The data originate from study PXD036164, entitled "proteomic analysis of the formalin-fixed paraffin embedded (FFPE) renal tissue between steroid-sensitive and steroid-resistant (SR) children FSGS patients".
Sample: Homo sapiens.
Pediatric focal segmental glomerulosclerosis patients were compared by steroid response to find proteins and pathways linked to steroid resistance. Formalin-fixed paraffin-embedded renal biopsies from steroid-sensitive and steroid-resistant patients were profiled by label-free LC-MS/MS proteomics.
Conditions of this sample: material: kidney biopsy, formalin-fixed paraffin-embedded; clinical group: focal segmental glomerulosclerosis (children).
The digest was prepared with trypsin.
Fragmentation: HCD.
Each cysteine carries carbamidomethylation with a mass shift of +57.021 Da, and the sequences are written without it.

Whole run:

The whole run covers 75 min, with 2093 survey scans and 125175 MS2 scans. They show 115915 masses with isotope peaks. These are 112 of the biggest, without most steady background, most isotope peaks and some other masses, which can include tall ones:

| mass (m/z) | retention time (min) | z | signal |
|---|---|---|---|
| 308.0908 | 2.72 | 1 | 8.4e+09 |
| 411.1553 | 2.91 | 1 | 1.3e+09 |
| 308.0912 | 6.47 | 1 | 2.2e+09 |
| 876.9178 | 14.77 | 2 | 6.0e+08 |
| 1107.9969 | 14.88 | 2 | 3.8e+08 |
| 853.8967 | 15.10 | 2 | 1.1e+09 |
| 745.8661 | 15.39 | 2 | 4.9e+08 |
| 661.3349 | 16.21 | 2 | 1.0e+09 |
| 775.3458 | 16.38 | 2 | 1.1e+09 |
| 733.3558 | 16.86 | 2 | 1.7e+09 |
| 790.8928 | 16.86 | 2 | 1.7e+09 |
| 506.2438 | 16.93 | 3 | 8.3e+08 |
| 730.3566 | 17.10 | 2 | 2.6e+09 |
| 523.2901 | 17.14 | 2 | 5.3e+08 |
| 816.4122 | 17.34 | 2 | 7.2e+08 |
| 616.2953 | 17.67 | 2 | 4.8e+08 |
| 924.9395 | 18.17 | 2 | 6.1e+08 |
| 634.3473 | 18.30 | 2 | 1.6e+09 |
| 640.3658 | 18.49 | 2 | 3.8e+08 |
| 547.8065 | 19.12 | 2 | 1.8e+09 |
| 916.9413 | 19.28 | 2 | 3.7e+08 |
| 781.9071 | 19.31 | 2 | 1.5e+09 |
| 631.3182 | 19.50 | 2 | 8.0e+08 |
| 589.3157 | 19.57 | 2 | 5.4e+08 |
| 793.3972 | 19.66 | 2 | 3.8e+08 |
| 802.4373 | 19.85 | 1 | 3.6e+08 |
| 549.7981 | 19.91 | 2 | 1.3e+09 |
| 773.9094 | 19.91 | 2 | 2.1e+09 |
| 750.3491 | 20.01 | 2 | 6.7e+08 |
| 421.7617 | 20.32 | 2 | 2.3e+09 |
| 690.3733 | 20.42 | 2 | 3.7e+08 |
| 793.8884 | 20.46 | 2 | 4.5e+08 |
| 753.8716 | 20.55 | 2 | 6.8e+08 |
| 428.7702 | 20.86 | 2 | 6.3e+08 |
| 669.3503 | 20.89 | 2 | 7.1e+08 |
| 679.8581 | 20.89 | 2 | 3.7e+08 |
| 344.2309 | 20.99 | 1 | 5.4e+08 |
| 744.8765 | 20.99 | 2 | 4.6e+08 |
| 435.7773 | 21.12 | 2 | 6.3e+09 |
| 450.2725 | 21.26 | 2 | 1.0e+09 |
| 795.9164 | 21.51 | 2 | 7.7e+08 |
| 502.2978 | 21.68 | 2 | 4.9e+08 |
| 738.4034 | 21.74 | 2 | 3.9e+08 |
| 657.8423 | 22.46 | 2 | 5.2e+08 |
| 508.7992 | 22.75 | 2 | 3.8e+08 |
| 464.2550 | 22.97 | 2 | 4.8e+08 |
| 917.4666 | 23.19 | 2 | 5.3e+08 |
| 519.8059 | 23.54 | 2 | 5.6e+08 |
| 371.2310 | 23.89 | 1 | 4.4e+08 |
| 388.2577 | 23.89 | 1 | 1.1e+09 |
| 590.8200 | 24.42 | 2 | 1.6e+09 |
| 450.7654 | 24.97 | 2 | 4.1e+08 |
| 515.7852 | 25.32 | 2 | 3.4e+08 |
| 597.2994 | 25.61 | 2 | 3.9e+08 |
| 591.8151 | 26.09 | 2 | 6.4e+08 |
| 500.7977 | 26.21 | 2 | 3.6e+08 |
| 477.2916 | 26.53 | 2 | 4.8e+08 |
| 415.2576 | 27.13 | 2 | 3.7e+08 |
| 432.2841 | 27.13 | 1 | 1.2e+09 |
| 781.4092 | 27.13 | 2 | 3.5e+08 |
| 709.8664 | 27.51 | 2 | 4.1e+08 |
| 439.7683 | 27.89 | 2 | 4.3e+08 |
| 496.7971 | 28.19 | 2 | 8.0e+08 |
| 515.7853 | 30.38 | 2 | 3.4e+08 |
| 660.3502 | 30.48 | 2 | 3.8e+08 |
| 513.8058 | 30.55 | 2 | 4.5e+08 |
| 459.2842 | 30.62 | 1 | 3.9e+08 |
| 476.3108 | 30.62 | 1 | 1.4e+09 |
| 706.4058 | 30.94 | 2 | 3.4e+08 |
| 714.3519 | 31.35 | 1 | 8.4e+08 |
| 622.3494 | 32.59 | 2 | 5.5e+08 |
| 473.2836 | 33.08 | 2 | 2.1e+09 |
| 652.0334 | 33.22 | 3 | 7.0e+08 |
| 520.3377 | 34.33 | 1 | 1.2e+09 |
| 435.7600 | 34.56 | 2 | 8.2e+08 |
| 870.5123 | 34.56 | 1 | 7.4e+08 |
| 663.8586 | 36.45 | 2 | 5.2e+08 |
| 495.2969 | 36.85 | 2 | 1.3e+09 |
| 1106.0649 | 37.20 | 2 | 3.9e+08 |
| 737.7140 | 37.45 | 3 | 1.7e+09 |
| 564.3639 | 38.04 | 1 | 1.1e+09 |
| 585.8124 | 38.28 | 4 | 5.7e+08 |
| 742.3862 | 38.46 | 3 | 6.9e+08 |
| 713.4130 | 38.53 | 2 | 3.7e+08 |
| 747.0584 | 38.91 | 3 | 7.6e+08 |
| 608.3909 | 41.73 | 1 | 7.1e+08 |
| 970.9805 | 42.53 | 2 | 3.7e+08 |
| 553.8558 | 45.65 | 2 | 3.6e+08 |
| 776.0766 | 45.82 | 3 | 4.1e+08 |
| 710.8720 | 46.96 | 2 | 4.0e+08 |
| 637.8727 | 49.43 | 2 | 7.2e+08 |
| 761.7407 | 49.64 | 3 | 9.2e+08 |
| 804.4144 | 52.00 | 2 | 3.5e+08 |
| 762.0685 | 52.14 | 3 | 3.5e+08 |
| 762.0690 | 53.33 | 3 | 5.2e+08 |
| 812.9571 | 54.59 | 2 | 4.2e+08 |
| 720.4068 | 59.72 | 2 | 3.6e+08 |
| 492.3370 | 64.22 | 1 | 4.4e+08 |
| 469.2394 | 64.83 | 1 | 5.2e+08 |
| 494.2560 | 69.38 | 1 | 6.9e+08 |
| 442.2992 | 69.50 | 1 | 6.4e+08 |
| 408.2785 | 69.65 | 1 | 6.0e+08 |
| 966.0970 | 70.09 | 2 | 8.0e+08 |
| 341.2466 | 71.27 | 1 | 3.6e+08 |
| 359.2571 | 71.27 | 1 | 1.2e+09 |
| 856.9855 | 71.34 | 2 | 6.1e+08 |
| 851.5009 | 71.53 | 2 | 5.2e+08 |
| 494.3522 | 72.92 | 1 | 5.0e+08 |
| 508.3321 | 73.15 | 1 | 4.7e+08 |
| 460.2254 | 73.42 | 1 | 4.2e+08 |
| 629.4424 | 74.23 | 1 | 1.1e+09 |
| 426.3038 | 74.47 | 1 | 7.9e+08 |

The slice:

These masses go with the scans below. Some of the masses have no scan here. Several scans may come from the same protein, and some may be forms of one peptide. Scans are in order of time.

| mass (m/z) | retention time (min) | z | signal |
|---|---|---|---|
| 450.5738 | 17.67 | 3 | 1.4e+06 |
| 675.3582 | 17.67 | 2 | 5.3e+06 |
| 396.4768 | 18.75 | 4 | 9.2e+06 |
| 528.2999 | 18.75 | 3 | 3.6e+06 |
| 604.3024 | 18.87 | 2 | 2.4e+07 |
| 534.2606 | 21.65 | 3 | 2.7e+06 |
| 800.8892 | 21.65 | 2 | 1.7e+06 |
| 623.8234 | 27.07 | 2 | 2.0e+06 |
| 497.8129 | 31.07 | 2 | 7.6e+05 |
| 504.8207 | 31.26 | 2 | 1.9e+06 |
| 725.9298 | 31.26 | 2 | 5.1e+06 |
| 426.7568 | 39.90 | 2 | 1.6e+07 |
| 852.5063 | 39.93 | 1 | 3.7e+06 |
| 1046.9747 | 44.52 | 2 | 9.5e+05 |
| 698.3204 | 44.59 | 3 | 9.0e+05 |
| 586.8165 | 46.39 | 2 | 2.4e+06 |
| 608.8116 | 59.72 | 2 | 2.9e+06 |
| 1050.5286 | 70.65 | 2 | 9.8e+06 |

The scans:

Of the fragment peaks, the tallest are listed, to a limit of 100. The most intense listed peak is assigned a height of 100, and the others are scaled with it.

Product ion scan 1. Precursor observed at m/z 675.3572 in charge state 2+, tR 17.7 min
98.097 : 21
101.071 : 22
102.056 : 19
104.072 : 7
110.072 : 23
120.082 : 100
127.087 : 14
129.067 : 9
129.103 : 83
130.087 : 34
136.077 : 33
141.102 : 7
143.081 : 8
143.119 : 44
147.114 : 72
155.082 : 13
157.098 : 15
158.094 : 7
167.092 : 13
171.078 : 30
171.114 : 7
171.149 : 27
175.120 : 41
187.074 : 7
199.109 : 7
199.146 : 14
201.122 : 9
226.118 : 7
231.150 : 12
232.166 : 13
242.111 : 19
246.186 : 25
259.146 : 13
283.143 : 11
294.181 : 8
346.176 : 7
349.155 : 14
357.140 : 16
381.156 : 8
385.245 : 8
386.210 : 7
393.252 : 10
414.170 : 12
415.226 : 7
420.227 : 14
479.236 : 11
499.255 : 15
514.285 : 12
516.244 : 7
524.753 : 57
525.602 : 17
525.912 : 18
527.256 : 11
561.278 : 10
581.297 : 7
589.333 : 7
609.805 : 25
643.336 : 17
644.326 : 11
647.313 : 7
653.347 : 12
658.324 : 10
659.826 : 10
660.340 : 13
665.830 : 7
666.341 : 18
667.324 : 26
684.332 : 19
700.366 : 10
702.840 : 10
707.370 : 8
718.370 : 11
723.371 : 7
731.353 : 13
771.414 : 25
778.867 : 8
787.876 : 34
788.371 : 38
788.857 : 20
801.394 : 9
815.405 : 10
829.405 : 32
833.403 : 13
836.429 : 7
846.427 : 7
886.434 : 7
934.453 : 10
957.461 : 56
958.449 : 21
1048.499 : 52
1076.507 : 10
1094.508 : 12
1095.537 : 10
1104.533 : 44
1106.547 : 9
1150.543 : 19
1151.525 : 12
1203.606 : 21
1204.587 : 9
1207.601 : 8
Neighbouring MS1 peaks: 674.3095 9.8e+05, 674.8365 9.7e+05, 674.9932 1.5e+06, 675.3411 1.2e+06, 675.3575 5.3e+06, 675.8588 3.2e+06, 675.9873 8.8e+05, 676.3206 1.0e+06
Peptide: K(+14.02)LEEEGEQFVK
Probability correct: 90%
Source protein: Sterol carrier protein 2 (SCP2, P22307)
Explained peaks:
ion	m/z
immonium Q	101.071
immonium E	102.056
immonium F	120.082
y(1)-H2O	129.103
y(1)-NH3	130.087
y(1)	147.114
y(2)	246.186
b(3)	385.245
y(3)	393.252
b(8)²⁺	479.236
b(4)	514.285
b(5)	643.336
precursor-H2O²⁺	666.341
b(6)	700.366
y(6)	707.370
b(7)	829.405
y(7)	836.429
b(8)	957.461
y(9)-H2O	1076.507
y(9)	1094.508
b(9)	1104.533
b(10)	1203.606
y(10)	1207.601

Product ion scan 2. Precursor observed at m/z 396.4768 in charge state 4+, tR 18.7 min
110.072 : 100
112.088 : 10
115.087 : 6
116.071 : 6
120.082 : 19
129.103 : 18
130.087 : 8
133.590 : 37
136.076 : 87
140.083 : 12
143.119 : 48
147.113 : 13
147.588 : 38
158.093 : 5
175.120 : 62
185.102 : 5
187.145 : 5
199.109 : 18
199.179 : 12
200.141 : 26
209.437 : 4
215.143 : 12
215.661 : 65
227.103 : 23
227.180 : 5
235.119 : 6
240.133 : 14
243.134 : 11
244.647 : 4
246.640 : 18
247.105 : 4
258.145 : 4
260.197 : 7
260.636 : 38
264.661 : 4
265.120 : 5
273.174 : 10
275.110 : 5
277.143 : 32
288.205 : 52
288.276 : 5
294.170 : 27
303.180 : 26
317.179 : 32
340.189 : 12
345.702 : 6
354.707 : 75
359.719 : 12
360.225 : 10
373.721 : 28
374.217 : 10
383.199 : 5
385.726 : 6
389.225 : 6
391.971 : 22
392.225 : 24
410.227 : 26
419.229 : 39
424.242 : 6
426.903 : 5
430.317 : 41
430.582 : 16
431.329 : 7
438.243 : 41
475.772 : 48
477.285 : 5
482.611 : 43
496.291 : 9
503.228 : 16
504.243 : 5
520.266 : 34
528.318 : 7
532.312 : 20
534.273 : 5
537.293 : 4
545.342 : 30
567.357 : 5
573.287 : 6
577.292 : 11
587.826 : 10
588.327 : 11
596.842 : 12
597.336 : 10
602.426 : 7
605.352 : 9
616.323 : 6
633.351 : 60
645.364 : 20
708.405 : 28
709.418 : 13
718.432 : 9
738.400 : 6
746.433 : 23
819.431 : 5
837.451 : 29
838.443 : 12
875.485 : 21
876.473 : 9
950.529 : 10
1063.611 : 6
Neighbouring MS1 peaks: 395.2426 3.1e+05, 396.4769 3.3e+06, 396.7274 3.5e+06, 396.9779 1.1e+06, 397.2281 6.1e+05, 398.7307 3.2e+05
Peptide: SFCVKSKLIAHHR
Probability correct: 85%
Source protein: Zinc finger protein 37A (ZNF37A, P17032)
Explained peaks:
ion	m/z
immonium H	110.072
immonium F	120.082
y(1)-NH3	158.093
y(1)	175.120
y(4)²⁺	260.636
y(5)²⁺	317.179
y(6)²⁺	373.721
precursor-H2O⁴⁺	391.971
precursor-H2O⁴⁺ M+1	392.225
y(4)	520.266
b(9)²⁺	532.312
y(9)²⁺	545.342
y(5)-NH3	616.323
y(5)	633.351
y(6)	746.433
b(7)-H2O	819.431
b(8)	950.529
b(9)	1063.611

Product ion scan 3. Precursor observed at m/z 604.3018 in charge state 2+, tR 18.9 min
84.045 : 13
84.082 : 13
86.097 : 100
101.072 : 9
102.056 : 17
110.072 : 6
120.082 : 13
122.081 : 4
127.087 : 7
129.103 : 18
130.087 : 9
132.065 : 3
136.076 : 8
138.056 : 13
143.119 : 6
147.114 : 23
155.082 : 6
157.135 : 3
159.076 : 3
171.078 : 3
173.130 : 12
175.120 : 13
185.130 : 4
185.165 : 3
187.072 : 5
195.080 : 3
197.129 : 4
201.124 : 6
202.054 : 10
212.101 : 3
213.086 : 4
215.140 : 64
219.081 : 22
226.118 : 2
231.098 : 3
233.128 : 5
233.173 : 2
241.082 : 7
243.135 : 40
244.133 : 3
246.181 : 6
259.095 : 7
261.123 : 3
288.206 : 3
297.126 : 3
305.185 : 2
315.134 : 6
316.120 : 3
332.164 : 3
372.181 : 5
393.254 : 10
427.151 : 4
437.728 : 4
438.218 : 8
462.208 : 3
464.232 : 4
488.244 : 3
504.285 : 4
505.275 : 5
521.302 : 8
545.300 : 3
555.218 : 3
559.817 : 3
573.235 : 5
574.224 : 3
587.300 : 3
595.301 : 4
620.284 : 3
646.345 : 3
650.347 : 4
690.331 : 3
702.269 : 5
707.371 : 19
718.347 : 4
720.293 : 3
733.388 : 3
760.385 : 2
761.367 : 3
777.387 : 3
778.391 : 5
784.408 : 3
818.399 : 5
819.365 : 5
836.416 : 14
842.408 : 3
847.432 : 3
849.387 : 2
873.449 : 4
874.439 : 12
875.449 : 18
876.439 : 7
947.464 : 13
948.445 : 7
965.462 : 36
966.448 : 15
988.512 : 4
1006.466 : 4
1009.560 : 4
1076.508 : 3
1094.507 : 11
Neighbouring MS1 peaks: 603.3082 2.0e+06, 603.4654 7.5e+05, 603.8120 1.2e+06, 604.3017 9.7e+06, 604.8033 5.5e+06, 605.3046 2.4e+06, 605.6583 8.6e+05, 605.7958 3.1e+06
Relative to scan 1, this peptide measures about 142.11 Da lighter. Recurring here: that scan's y(1), y(2), y(3), y(6), y(7) and y(9). Moved by the same mass: scan 1's b(3) to 243.135 (b(2) here), b(4) to 372.181 (b(3) here).
Peptide: LEEEGEQFVK
Probability correct: 99%
Source protein: Sterol carrier protein 2 (SCP2, P22307)
Explained peaks:
ion	m/z
immonium E-H2O	84.045
immonium K-NH3	84.082
immonium L/I	86.097
immonium Q	101.072
immonium E	102.056
immonium F	120.082
y(1)-H2O	129.103
y(1)-NH3	130.087
y(1)	147.114
internal EG-CO	159.076
internal EG	187.072
a(2)	215.140
internal EE-CO	231.098
internal EE-H2O	241.082
b(2)	243.135
y(2)	246.181
internal EE	259.095
internal GEQ	315.134
b(3)	372.181
y(3)	393.254
y(4)-NH3	504.285
y(4)	521.302
precursor-H2O²⁺	595.301
y(5)	650.347
y(6)	707.371
y(7)-H2O	818.399
y(7)	836.416
y(8)-H2O	947.464
y(8)-NH3	948.445
y(8)	965.462
y(9)-H2O	1076.508
y(9)	1094.507

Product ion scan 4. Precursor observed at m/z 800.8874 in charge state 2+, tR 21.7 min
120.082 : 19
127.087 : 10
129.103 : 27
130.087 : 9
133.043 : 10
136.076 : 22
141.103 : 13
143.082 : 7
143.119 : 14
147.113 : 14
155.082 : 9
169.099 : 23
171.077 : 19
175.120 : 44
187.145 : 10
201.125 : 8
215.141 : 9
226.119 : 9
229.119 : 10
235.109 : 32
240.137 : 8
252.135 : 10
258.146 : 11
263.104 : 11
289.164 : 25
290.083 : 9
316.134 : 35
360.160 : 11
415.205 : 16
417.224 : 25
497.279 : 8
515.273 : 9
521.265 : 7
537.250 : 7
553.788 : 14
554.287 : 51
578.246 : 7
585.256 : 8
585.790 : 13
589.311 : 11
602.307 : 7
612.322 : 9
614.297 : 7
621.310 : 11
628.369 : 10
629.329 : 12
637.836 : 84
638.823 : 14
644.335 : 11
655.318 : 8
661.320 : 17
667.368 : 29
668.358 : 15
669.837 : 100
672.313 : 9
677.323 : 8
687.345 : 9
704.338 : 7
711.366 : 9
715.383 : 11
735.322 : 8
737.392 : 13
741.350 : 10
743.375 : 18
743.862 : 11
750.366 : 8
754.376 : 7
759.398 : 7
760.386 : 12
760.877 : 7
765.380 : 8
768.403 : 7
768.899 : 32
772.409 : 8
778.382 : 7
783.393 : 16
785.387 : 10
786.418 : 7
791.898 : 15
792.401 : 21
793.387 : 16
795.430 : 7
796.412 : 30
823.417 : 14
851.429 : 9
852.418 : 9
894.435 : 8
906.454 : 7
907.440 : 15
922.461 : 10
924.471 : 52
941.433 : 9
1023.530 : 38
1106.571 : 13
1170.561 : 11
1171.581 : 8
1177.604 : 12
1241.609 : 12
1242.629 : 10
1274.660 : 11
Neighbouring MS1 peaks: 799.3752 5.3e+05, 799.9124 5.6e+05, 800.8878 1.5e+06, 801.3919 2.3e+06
Peptide: DFPAM(+15.99)VQELHQGGR
Probability correct: 99%
Source protein: Lysosomal alpha-glucosidase (GAA, P10253)
Explained peaks:
ion	m/z
immonium F	120.082
y(1)	175.120
a(2)	235.109
b(2)	263.104
y(3)	289.164
internal PAM(+15.99)	316.134
b(3)	360.160
internal PAM(+15.99)V	415.205
y(4)	417.224
y(5)-NH3	537.250
y(5)	554.287
y(10)²⁺	585.790
y(11)-CH4SO²⁺	589.311
y(11)²⁺	621.310
y(12)-CH4SO²⁺	637.836
y(12)-NH3²⁺	661.320
y(6)	667.368
y(12)²⁺	669.837
y(13)²⁺	743.375
y(7)	796.412
y(8)-H2O	906.454
y(8)-NH3	907.440
y(8)	924.471
y(9)	1023.530
y(10)-CH4SO	1106.571
y(11)	1241.609
y(12)-CH4SO	1274.660

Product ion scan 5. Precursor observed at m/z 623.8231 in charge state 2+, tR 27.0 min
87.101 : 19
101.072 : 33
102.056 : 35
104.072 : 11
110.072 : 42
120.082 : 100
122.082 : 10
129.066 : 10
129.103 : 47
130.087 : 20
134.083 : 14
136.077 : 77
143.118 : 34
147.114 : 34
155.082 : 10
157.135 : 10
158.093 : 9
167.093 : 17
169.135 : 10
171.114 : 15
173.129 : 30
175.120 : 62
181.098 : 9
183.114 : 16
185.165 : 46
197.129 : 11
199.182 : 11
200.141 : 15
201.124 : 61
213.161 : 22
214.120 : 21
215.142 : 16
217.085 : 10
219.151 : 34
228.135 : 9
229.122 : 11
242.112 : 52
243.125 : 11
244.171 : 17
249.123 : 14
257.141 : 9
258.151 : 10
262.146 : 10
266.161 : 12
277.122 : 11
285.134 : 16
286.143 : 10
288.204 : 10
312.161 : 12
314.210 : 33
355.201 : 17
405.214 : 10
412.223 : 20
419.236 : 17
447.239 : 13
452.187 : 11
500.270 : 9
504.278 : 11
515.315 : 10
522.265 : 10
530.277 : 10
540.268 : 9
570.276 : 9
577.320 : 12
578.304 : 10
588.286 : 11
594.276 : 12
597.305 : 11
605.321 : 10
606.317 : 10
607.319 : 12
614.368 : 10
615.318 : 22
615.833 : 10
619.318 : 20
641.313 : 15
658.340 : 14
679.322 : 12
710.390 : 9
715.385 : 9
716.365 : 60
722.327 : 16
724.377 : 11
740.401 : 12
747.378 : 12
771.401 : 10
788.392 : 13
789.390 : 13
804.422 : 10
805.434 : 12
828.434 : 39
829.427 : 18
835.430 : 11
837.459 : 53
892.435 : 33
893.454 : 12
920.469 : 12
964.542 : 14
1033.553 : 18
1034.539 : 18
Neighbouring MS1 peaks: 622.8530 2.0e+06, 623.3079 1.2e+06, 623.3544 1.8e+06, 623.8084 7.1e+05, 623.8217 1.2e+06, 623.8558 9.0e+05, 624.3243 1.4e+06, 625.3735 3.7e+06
Peptide: (+27.99)-NVIGLQM(+15.99)GTNR
Probability correct: 35%
Source protein: Transgelin-2 (TAGLN2, P37802), if the peptide is right
Explained peaks:
ion	m/z
immonium Q	101.072
y(1)-NH3	158.093
y(1)	175.120
a(2)	214.120
b(2)	242.112
b(3)	355.201
b(4)	412.223
y(4)	447.239
y(5)	594.276
y(6)	722.327
y(8)-CH4SO	828.434
y(7)	835.430
y(8)	892.435

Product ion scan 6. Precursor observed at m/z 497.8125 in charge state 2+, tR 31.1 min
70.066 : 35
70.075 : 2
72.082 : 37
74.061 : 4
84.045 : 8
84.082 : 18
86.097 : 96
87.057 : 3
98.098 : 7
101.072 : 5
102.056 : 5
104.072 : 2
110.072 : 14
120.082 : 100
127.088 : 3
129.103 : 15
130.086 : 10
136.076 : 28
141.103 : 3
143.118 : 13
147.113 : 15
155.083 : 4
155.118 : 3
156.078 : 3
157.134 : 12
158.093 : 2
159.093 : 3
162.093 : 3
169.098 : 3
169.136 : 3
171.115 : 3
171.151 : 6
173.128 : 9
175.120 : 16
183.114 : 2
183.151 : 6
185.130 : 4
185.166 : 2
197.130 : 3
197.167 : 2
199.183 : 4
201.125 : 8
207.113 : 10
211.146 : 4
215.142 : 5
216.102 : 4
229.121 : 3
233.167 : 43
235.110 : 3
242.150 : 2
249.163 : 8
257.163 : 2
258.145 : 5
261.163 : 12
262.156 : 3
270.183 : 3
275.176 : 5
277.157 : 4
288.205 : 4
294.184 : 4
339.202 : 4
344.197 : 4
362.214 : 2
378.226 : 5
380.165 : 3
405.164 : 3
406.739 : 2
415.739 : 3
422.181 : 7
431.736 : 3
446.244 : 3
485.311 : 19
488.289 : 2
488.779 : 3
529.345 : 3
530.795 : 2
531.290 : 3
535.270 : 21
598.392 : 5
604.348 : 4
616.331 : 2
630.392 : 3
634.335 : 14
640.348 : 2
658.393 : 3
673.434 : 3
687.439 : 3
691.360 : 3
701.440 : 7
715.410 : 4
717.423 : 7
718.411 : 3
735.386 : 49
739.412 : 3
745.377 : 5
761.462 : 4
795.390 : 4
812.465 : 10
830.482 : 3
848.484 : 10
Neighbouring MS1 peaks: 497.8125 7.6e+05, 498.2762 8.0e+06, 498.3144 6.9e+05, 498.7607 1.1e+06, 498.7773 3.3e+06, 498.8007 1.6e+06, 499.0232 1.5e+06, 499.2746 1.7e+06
Peptide: not identified

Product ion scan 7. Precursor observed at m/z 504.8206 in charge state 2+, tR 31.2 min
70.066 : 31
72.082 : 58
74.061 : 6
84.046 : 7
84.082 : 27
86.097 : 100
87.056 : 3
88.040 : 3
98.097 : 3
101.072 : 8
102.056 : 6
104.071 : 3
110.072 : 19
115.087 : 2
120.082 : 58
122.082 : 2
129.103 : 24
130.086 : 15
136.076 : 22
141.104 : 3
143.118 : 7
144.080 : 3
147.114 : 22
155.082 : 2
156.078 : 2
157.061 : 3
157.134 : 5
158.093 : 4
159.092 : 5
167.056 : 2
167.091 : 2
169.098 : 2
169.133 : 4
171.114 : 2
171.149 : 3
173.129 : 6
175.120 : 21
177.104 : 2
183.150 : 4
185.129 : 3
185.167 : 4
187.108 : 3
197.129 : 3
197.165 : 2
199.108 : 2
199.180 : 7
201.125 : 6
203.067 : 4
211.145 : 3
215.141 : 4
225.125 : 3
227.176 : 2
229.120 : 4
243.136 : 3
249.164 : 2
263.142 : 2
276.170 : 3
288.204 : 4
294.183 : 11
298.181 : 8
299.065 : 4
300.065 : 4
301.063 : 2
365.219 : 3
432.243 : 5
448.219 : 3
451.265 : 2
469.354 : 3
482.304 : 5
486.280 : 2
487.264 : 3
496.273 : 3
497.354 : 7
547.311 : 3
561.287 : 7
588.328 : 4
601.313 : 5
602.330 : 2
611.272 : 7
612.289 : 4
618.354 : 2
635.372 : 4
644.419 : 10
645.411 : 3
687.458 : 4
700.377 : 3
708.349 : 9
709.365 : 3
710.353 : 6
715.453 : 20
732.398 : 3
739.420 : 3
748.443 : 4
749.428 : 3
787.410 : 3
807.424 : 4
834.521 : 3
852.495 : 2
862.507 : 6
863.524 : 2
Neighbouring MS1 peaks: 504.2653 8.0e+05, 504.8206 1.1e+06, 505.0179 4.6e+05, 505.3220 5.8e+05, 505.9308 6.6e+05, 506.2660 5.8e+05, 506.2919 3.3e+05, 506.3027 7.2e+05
Peptide: K(+28.03)IGGIFAFK
Probability correct: 60%
Other candidates: (+28.03)-KIGGIFAFK [25%]
Source protein: Sterol carrier protein 2 (SCP2, P22307)
Explained peaks for the leading candidate:
ion	m/z
immonium K-NH3	84.082
immonium L/I	86.097
immonium F	120.082
y(1)-H2O	129.103
y(1)-NH3	130.086
y(1)	147.114
y(2)-H2O	276.170
y(2)	294.183
y(3)	365.219
a(5)	469.354
b(5)	497.354
b(6)	644.419
a(7)	687.458
b(7)	715.453
y(7)	739.420
y(8)	852.495
b(8)	862.507

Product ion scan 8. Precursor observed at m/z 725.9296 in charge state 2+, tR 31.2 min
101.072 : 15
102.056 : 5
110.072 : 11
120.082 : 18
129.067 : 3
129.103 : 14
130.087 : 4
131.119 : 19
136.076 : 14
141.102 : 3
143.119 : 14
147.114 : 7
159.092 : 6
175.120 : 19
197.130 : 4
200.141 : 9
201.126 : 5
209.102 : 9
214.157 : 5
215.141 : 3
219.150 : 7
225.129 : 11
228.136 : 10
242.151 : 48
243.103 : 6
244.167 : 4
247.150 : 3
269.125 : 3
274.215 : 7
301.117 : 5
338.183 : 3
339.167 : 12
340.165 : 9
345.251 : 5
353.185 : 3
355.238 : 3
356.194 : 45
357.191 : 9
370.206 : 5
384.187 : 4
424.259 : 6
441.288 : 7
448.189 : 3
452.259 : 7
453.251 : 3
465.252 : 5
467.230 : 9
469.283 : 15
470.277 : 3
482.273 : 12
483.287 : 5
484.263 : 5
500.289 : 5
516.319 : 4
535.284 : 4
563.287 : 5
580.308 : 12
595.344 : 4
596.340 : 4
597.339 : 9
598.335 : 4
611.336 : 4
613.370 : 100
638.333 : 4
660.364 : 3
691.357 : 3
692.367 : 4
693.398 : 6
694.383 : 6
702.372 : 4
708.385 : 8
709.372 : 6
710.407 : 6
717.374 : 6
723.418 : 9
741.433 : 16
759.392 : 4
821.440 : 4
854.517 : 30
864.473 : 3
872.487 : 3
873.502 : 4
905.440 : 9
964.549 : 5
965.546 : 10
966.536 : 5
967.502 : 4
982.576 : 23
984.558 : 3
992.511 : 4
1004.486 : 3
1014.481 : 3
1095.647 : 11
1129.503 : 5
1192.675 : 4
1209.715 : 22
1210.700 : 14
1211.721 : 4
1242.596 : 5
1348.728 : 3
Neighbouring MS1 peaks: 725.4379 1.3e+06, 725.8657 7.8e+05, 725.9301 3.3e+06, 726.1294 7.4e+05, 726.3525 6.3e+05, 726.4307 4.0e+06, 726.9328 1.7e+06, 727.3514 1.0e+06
Peptide: LQNLQLQPGNAK(+14.02)L
Probability correct: 90%
Source protein: Sterol carrier protein 2 (SCP2, P22307)
Explained peaks:
ion	m/z
immonium Q	101.072
internal NL-CO	200.141
a(2)	214.157
b(2)-NH3	225.129
internal NL	228.136
b(2)	242.151
internal PGN	269.125
y(2)	274.215
b(3)-H2O	338.183
b(3)-NH3	339.167
internal PGNA	340.165
y(3)	345.251
internal LQL	355.238
b(3)	356.194
y(4)-H2O	441.288
b(4)-NH3	452.259
b(4)	469.283
internal PGNAK(+14.02)	482.273
y(9)-NH3²⁺	483.287
y(5)	516.319
b(5)-NH3	580.308
y(6)-NH3	596.340
b(5)	597.339
y(6)	613.370
b(6)-NH3	693.398
y(7)	741.433
b(7)-NH3	821.440
y(8)	854.517
y(9)-NH3	965.546
y(9)	982.576
y(10)	1095.647
y(11)-NH3	1192.675
y(11)	1209.715

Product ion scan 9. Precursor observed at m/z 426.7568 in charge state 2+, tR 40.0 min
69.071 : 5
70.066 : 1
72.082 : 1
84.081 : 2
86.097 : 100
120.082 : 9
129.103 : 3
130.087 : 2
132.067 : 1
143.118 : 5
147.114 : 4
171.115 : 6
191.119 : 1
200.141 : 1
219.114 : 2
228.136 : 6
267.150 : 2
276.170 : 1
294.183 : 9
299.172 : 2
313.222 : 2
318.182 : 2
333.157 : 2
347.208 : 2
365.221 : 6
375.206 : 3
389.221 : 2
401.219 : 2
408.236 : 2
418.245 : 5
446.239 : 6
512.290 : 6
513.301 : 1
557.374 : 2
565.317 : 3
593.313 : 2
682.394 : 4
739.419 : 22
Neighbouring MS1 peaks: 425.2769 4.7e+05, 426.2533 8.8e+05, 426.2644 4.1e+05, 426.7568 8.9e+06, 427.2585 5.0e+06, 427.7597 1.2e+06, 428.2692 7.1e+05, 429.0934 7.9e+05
Peptide: IGGIFAFK
Probability correct: 99%
Source protein: Sterol carrier protein 2 (SCP2, P22307)
Explained peaks:
ion	m/z
immonium K-NH3	84.081
immonium L/I	86.097
immonium F	120.082
y(1)-H2O	129.103
y(1)-NH3	130.087
a(2)	143.118
y(1)	147.114
b(2)	171.115
internal FA-CO	191.119
a(3)	200.141
internal FA	219.114
b(3)	228.136
y(2)-H2O	276.170
y(2)	294.183
internal GIF	318.182
y(3)-H2O	347.208
y(3)	365.221
internal GGIF	375.206
internal GIFA	389.221
precursor-NH3²⁺	418.245
y(4)	512.290
y(6)	682.394
y(7)	739.419

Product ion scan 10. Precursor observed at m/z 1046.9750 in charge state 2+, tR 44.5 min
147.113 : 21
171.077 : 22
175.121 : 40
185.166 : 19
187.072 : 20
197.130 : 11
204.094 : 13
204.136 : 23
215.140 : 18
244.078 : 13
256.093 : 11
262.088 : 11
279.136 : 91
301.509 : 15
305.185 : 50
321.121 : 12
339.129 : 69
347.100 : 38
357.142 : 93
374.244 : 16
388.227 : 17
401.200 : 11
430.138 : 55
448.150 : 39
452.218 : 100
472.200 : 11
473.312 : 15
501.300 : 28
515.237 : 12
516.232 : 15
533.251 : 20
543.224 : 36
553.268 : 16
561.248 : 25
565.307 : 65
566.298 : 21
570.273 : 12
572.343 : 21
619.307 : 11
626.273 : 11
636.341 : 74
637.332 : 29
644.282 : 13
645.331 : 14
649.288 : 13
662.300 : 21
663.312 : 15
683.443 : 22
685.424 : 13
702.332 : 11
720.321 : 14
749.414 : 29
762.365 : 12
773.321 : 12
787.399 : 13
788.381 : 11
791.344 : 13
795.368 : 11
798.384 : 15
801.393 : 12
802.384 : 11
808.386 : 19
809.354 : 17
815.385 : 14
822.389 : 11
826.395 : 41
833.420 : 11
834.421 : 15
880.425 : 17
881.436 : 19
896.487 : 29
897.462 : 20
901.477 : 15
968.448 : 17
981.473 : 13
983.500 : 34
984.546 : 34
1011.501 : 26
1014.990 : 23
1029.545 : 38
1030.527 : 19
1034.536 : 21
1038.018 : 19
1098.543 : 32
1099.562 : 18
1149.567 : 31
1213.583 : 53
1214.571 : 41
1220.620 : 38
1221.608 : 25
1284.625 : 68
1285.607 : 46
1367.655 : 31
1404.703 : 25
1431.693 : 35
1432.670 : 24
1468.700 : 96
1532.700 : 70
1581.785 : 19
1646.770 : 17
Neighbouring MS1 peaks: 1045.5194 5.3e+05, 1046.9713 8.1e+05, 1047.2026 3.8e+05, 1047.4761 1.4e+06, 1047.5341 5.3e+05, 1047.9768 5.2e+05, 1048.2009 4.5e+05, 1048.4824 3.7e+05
Peptide: ADCTITM(+15.99)ADSDFLALM(+15.99)TGK
Probability correct: 99%
Source protein: Sterol carrier protein 2 (SCP2, P22307)
Explained peaks:
ion	m/z
y(1)	147.113
b(2)	187.072
y(2)	204.136
y(3)	305.185
b(3)	347.100
b(4)-H2O	430.138
b(4)	448.150
y(4)	452.218
b(5)-H2O	543.224
y(5)	565.307
y(6)-CH4SO	572.343
y(6)-NH3	619.307
y(6)	636.341
b(6)-H2O	644.282
y(7)-CH4SO	685.424
y(7)	749.414
y(8)	896.487
y(9)	1011.501
y(10)	1098.543
y(11)	1213.583
y(12)-CH4SO	1220.620
y(12)	1284.625
y(13)-CH4SO	1367.655
y(14)-CH4SO	1468.700
y(14)	1532.700
y(15)-CH4SO	1581.785

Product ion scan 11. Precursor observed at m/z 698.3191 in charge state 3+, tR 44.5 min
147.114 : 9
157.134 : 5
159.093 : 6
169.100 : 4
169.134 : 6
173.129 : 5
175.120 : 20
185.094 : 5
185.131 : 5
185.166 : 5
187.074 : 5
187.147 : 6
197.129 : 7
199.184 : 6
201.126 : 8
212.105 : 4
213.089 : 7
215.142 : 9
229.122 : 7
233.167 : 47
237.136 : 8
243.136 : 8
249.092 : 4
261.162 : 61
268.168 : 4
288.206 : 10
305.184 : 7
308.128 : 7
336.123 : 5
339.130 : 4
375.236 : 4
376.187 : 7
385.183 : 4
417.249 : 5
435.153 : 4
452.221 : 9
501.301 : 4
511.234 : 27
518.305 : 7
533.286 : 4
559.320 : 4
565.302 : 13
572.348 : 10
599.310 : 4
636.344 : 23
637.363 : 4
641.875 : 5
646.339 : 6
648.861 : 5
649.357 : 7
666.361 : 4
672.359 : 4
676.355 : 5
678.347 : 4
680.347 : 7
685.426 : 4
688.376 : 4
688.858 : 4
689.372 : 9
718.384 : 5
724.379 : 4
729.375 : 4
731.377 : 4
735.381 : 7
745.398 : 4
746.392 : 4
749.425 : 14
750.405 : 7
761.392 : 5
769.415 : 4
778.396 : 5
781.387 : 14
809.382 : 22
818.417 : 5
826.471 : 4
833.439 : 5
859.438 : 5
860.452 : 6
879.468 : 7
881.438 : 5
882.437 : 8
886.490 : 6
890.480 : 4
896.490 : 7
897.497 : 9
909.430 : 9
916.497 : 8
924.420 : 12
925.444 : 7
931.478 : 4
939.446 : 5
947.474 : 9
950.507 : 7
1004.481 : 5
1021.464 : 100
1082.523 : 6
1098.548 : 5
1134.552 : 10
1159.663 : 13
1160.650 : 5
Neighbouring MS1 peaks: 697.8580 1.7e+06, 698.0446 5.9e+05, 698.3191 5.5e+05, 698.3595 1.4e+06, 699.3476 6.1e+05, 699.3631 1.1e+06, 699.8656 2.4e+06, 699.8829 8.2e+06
Same neutral mass as scan 10, in a different charge state and at about the same time. The peaks in common include that scan's y(1), y(3), y(4), y(5), y(6), y(7), y(8) and y(10).
Peptide: ADCTITM(+15.99)ADSDFLALM(+15.99)TGK
Probability correct: 90%
Source protein: Sterol carrier protein 2 (SCP2, P22307)
Explained peaks:
ion	m/z
y(1)	147.114
b(2)	187.074
y(3)	305.184
y(4)	452.221
y(5)	565.302
y(6)-CH4SO	572.348
y(6)	636.344
y(7)-CH4SO	685.426
y(7)	749.425
y(8)-NH3	879.468
y(8)	896.490
y(10)	1098.548

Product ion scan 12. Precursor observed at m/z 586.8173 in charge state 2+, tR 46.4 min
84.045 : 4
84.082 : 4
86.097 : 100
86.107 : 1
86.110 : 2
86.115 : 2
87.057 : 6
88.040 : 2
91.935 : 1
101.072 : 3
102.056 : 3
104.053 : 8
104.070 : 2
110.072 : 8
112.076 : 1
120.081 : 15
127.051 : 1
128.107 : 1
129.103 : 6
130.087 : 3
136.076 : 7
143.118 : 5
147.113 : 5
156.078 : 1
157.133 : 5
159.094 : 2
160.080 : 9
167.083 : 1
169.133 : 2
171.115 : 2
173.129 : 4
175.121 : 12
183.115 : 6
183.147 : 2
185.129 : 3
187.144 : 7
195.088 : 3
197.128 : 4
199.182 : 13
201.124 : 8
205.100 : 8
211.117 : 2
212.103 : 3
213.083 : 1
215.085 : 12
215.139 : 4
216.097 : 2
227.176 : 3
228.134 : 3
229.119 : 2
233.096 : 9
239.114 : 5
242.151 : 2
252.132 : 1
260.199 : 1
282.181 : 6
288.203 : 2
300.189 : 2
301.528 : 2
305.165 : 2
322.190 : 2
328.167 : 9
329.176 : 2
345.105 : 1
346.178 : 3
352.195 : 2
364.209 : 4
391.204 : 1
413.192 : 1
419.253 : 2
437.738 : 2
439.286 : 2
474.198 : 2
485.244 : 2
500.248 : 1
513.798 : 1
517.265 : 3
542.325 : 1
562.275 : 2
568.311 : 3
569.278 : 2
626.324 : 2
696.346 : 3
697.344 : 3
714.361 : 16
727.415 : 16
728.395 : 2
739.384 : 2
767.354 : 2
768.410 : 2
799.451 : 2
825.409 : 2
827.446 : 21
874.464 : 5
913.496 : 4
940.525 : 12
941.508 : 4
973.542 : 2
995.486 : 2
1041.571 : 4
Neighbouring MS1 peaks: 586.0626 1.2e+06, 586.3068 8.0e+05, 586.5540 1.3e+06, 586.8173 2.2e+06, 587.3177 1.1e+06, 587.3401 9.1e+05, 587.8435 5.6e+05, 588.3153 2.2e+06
Peptide: MTILQTYFR
Probability correct: 99%
Source protein: V-type proton ATPase subunit G 1 (ATP6V1G1, O75348)
Explained peaks:
ion	m/z
immonium Q-NH3	84.045
immonium L/I	86.097
immonium Q	101.072
immonium M	104.053
immonium F	120.081
immonium Y	136.076
y(1)	175.121
internal TI-CO	187.144
internal TI-H2O	197.128
internal IL-CO	199.182
a(2)	205.100
b(2)-H2O	215.085
internal TI	215.139
internal IL	227.176
b(2)	233.096
internal LQ	242.151
y(2)-NH3	305.165
y(2)	322.190
b(3)-H2O	328.167
b(3)	346.178
y(3)	485.244
y(4)-NH3	569.278
y(5)-H2O	696.346
y(5)-NH3	697.344
y(5)	714.361
y(6)	827.446
y(7)	940.525
y(8)	1041.571

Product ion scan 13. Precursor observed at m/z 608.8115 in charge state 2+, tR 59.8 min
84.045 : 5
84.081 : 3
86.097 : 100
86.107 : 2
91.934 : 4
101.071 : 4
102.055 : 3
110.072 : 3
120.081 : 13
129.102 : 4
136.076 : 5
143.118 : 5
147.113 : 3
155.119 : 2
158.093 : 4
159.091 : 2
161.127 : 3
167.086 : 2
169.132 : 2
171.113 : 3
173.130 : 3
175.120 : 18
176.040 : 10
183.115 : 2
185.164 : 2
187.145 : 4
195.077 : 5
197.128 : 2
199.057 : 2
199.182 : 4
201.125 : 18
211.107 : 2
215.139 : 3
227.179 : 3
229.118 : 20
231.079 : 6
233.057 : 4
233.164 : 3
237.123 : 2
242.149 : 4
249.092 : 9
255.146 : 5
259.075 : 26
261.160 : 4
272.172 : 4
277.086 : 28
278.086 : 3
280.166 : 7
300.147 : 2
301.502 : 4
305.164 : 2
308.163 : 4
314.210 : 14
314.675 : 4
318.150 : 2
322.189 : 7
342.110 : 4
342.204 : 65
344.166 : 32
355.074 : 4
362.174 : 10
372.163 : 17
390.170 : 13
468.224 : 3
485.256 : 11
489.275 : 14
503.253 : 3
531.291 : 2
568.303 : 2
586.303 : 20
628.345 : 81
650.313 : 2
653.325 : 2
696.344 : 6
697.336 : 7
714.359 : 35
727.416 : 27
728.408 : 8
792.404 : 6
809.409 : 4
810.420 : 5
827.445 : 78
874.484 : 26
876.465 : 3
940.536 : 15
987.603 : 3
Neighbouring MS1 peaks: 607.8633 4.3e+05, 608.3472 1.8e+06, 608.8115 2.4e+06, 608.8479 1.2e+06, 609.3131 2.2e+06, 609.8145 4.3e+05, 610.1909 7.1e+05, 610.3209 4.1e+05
Relative to scan 12, this peptide measures about 43.99 Da heavier. Recurring here: that scan's y(1), y(2), y(5), y(6) and y(7). Moved by the same mass: that scan's b(2) to 277.086, b(3) to 390.170.
Peptide: (+27.99)-M(+15.99)TILQTYFR
Probability correct: 90%
Source protein: V-type proton ATPase subunit G 1 (ATP6V1G1, O75348)
Explained peaks:
ion	m/z
immonium Q-NH3	84.045
immonium L/I	86.097
immonium Q	101.071
immonium F	120.081
immonium Y	136.076
y(1)-NH3	158.093
y(1)	175.120
b(1)	176.040
internal TI-CO	187.145
internal TI-H2O	197.128
internal IL-CO	199.182
internal TI	215.139
internal IL	227.179
internal LQ	242.149
a(2)	249.092
b(2)-H2O	259.075
b(2)	277.086
y(2)-NH3	305.164
y(2)	322.189
a(3)	362.174
b(3)-H2O	372.163
b(3)	390.170
y(3)-NH3	468.224
y(3)	485.256
b(4)	503.253
y(4)	586.303
y(5)-H2O	696.344
y(5)-NH3	697.336
y(5)	714.359
y(6)-NH3	810.420
y(6)	827.445
y(7)	940.536

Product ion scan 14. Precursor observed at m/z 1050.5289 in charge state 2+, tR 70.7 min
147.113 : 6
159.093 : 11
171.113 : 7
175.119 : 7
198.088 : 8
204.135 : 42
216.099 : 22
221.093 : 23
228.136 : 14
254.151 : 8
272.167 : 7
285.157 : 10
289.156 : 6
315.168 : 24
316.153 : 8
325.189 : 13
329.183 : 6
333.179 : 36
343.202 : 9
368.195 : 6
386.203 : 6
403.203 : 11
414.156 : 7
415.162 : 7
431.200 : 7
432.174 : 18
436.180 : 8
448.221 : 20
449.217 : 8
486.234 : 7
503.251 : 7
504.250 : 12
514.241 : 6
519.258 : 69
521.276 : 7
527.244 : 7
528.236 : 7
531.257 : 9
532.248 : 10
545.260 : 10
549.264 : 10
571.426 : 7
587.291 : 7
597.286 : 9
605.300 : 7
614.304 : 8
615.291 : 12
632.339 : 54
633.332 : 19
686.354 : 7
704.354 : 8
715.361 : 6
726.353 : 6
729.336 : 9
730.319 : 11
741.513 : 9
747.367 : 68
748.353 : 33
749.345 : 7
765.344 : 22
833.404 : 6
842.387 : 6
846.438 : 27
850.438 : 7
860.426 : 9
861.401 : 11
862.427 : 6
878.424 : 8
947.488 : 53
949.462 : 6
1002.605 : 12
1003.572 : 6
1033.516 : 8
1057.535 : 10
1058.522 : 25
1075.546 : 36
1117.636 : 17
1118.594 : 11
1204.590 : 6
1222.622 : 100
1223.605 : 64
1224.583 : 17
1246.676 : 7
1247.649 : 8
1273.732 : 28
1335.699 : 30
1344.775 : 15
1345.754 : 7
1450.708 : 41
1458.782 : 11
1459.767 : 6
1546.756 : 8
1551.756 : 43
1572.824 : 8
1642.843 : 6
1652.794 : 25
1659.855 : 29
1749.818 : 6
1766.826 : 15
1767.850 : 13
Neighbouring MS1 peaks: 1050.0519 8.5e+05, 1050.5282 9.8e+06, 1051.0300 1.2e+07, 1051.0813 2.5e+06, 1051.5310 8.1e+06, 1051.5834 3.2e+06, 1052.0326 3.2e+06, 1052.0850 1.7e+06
Peptide: YGINTTDIFQTVDLWEGK
Probability correct: 99%
Source protein: Transgelin-2 (TAGLN2, P37802)
Explained peaks:
ion	m/z
y(1)	147.113
immonium W	159.093
internal GI	171.113
internal NT-H2O	198.088
y(2)	204.135
internal NT	216.099
b(2)	221.093
internal IN	228.136
internal GIN	285.157
y(3)-H2O	315.168
y(3)-NH3	316.153
internal INT	329.183
y(3)	333.179
internal GINT	386.203
b(4)-NH3	431.200
internal NTTD	432.174
b(4)	448.221
internal LWEG	486.234
internal DIFQ	504.250
y(4)	519.258
a(5)	521.276
b(5)-H2O	531.257
b(5)-NH3	532.248
b(5)	549.264
y(5)	632.339
y(6)	747.367
b(7)	765.344
y(7)	846.438
a(8)	850.438
b(8)-H2O	860.426
b(8)-NH3	861.401
b(8)	878.424
y(8)	947.488
y(9)-H2O	1057.535
y(9)-NH3	1058.522
y(9)	1075.546
y(10)-H2O	1204.590
y(10)	1222.622
y(11)	1335.699
y(13)	1551.756
b(15)	1767.850

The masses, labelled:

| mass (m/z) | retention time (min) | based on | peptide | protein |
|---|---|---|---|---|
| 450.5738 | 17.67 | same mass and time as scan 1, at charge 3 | K(+14.02)LEEEGEQFVK | SCP2 |
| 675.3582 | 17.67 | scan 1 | K(+14.02)LEEEGEQFVK | SCP2 |
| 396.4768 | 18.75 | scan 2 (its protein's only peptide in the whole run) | SFCVKSKLIAHHR | ZNF37A (rests on one peptide) |
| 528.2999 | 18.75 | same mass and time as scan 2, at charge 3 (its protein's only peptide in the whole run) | SFCVKSKLIAHHR | ZNF37A (rests on one peptide) |
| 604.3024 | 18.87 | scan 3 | LEEEGEQFVK | SCP2 |
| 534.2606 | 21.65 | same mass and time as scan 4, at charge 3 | DFPAM(+15.99)VQELHQGGR | GAA |
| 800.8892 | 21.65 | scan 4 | DFPAM(+15.99)VQELHQGGR | GAA |
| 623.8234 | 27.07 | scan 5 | (+27.99)-NVIGLQM(+15.99)GTNR (only a guess) | TAGLN2, if the peptide is right |
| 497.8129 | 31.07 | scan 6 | not assigned | - |
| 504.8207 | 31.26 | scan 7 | K(+28.03)IGGIFAFK (site uncertain) | SCP2 |
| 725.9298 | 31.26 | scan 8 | LQNLQLQPGNAK(+14.02)L | SCP2 |
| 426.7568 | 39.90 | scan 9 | IGGIFAFK | SCP2 |
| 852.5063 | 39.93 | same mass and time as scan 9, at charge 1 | IGGIFAFK | SCP2 |
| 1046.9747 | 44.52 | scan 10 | ADCTITM(+15.99)ADSDFLALM(+15.99)TGK | SCP2 |
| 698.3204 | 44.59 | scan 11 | ADCTITM(+15.99)ADSDFLALM(+15.99)TGK | SCP2 |
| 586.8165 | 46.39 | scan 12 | MTILQTYFR | ATP6V1G1 |
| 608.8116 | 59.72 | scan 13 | (+27.99)-M(+15.99)TILQTYFR | ATP6V1G1 |
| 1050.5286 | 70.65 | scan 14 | YGINTTDIFQTVDLWEGK | TAGLN2 |

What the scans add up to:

- Scans 1, 3, 7, 8, 9, 10 and 11: 6 peptides of Sterol carrier protein 2 (SCP2, P22307). These scans cover residues 443-462, 493-511 and 535-547 of its 547 residues.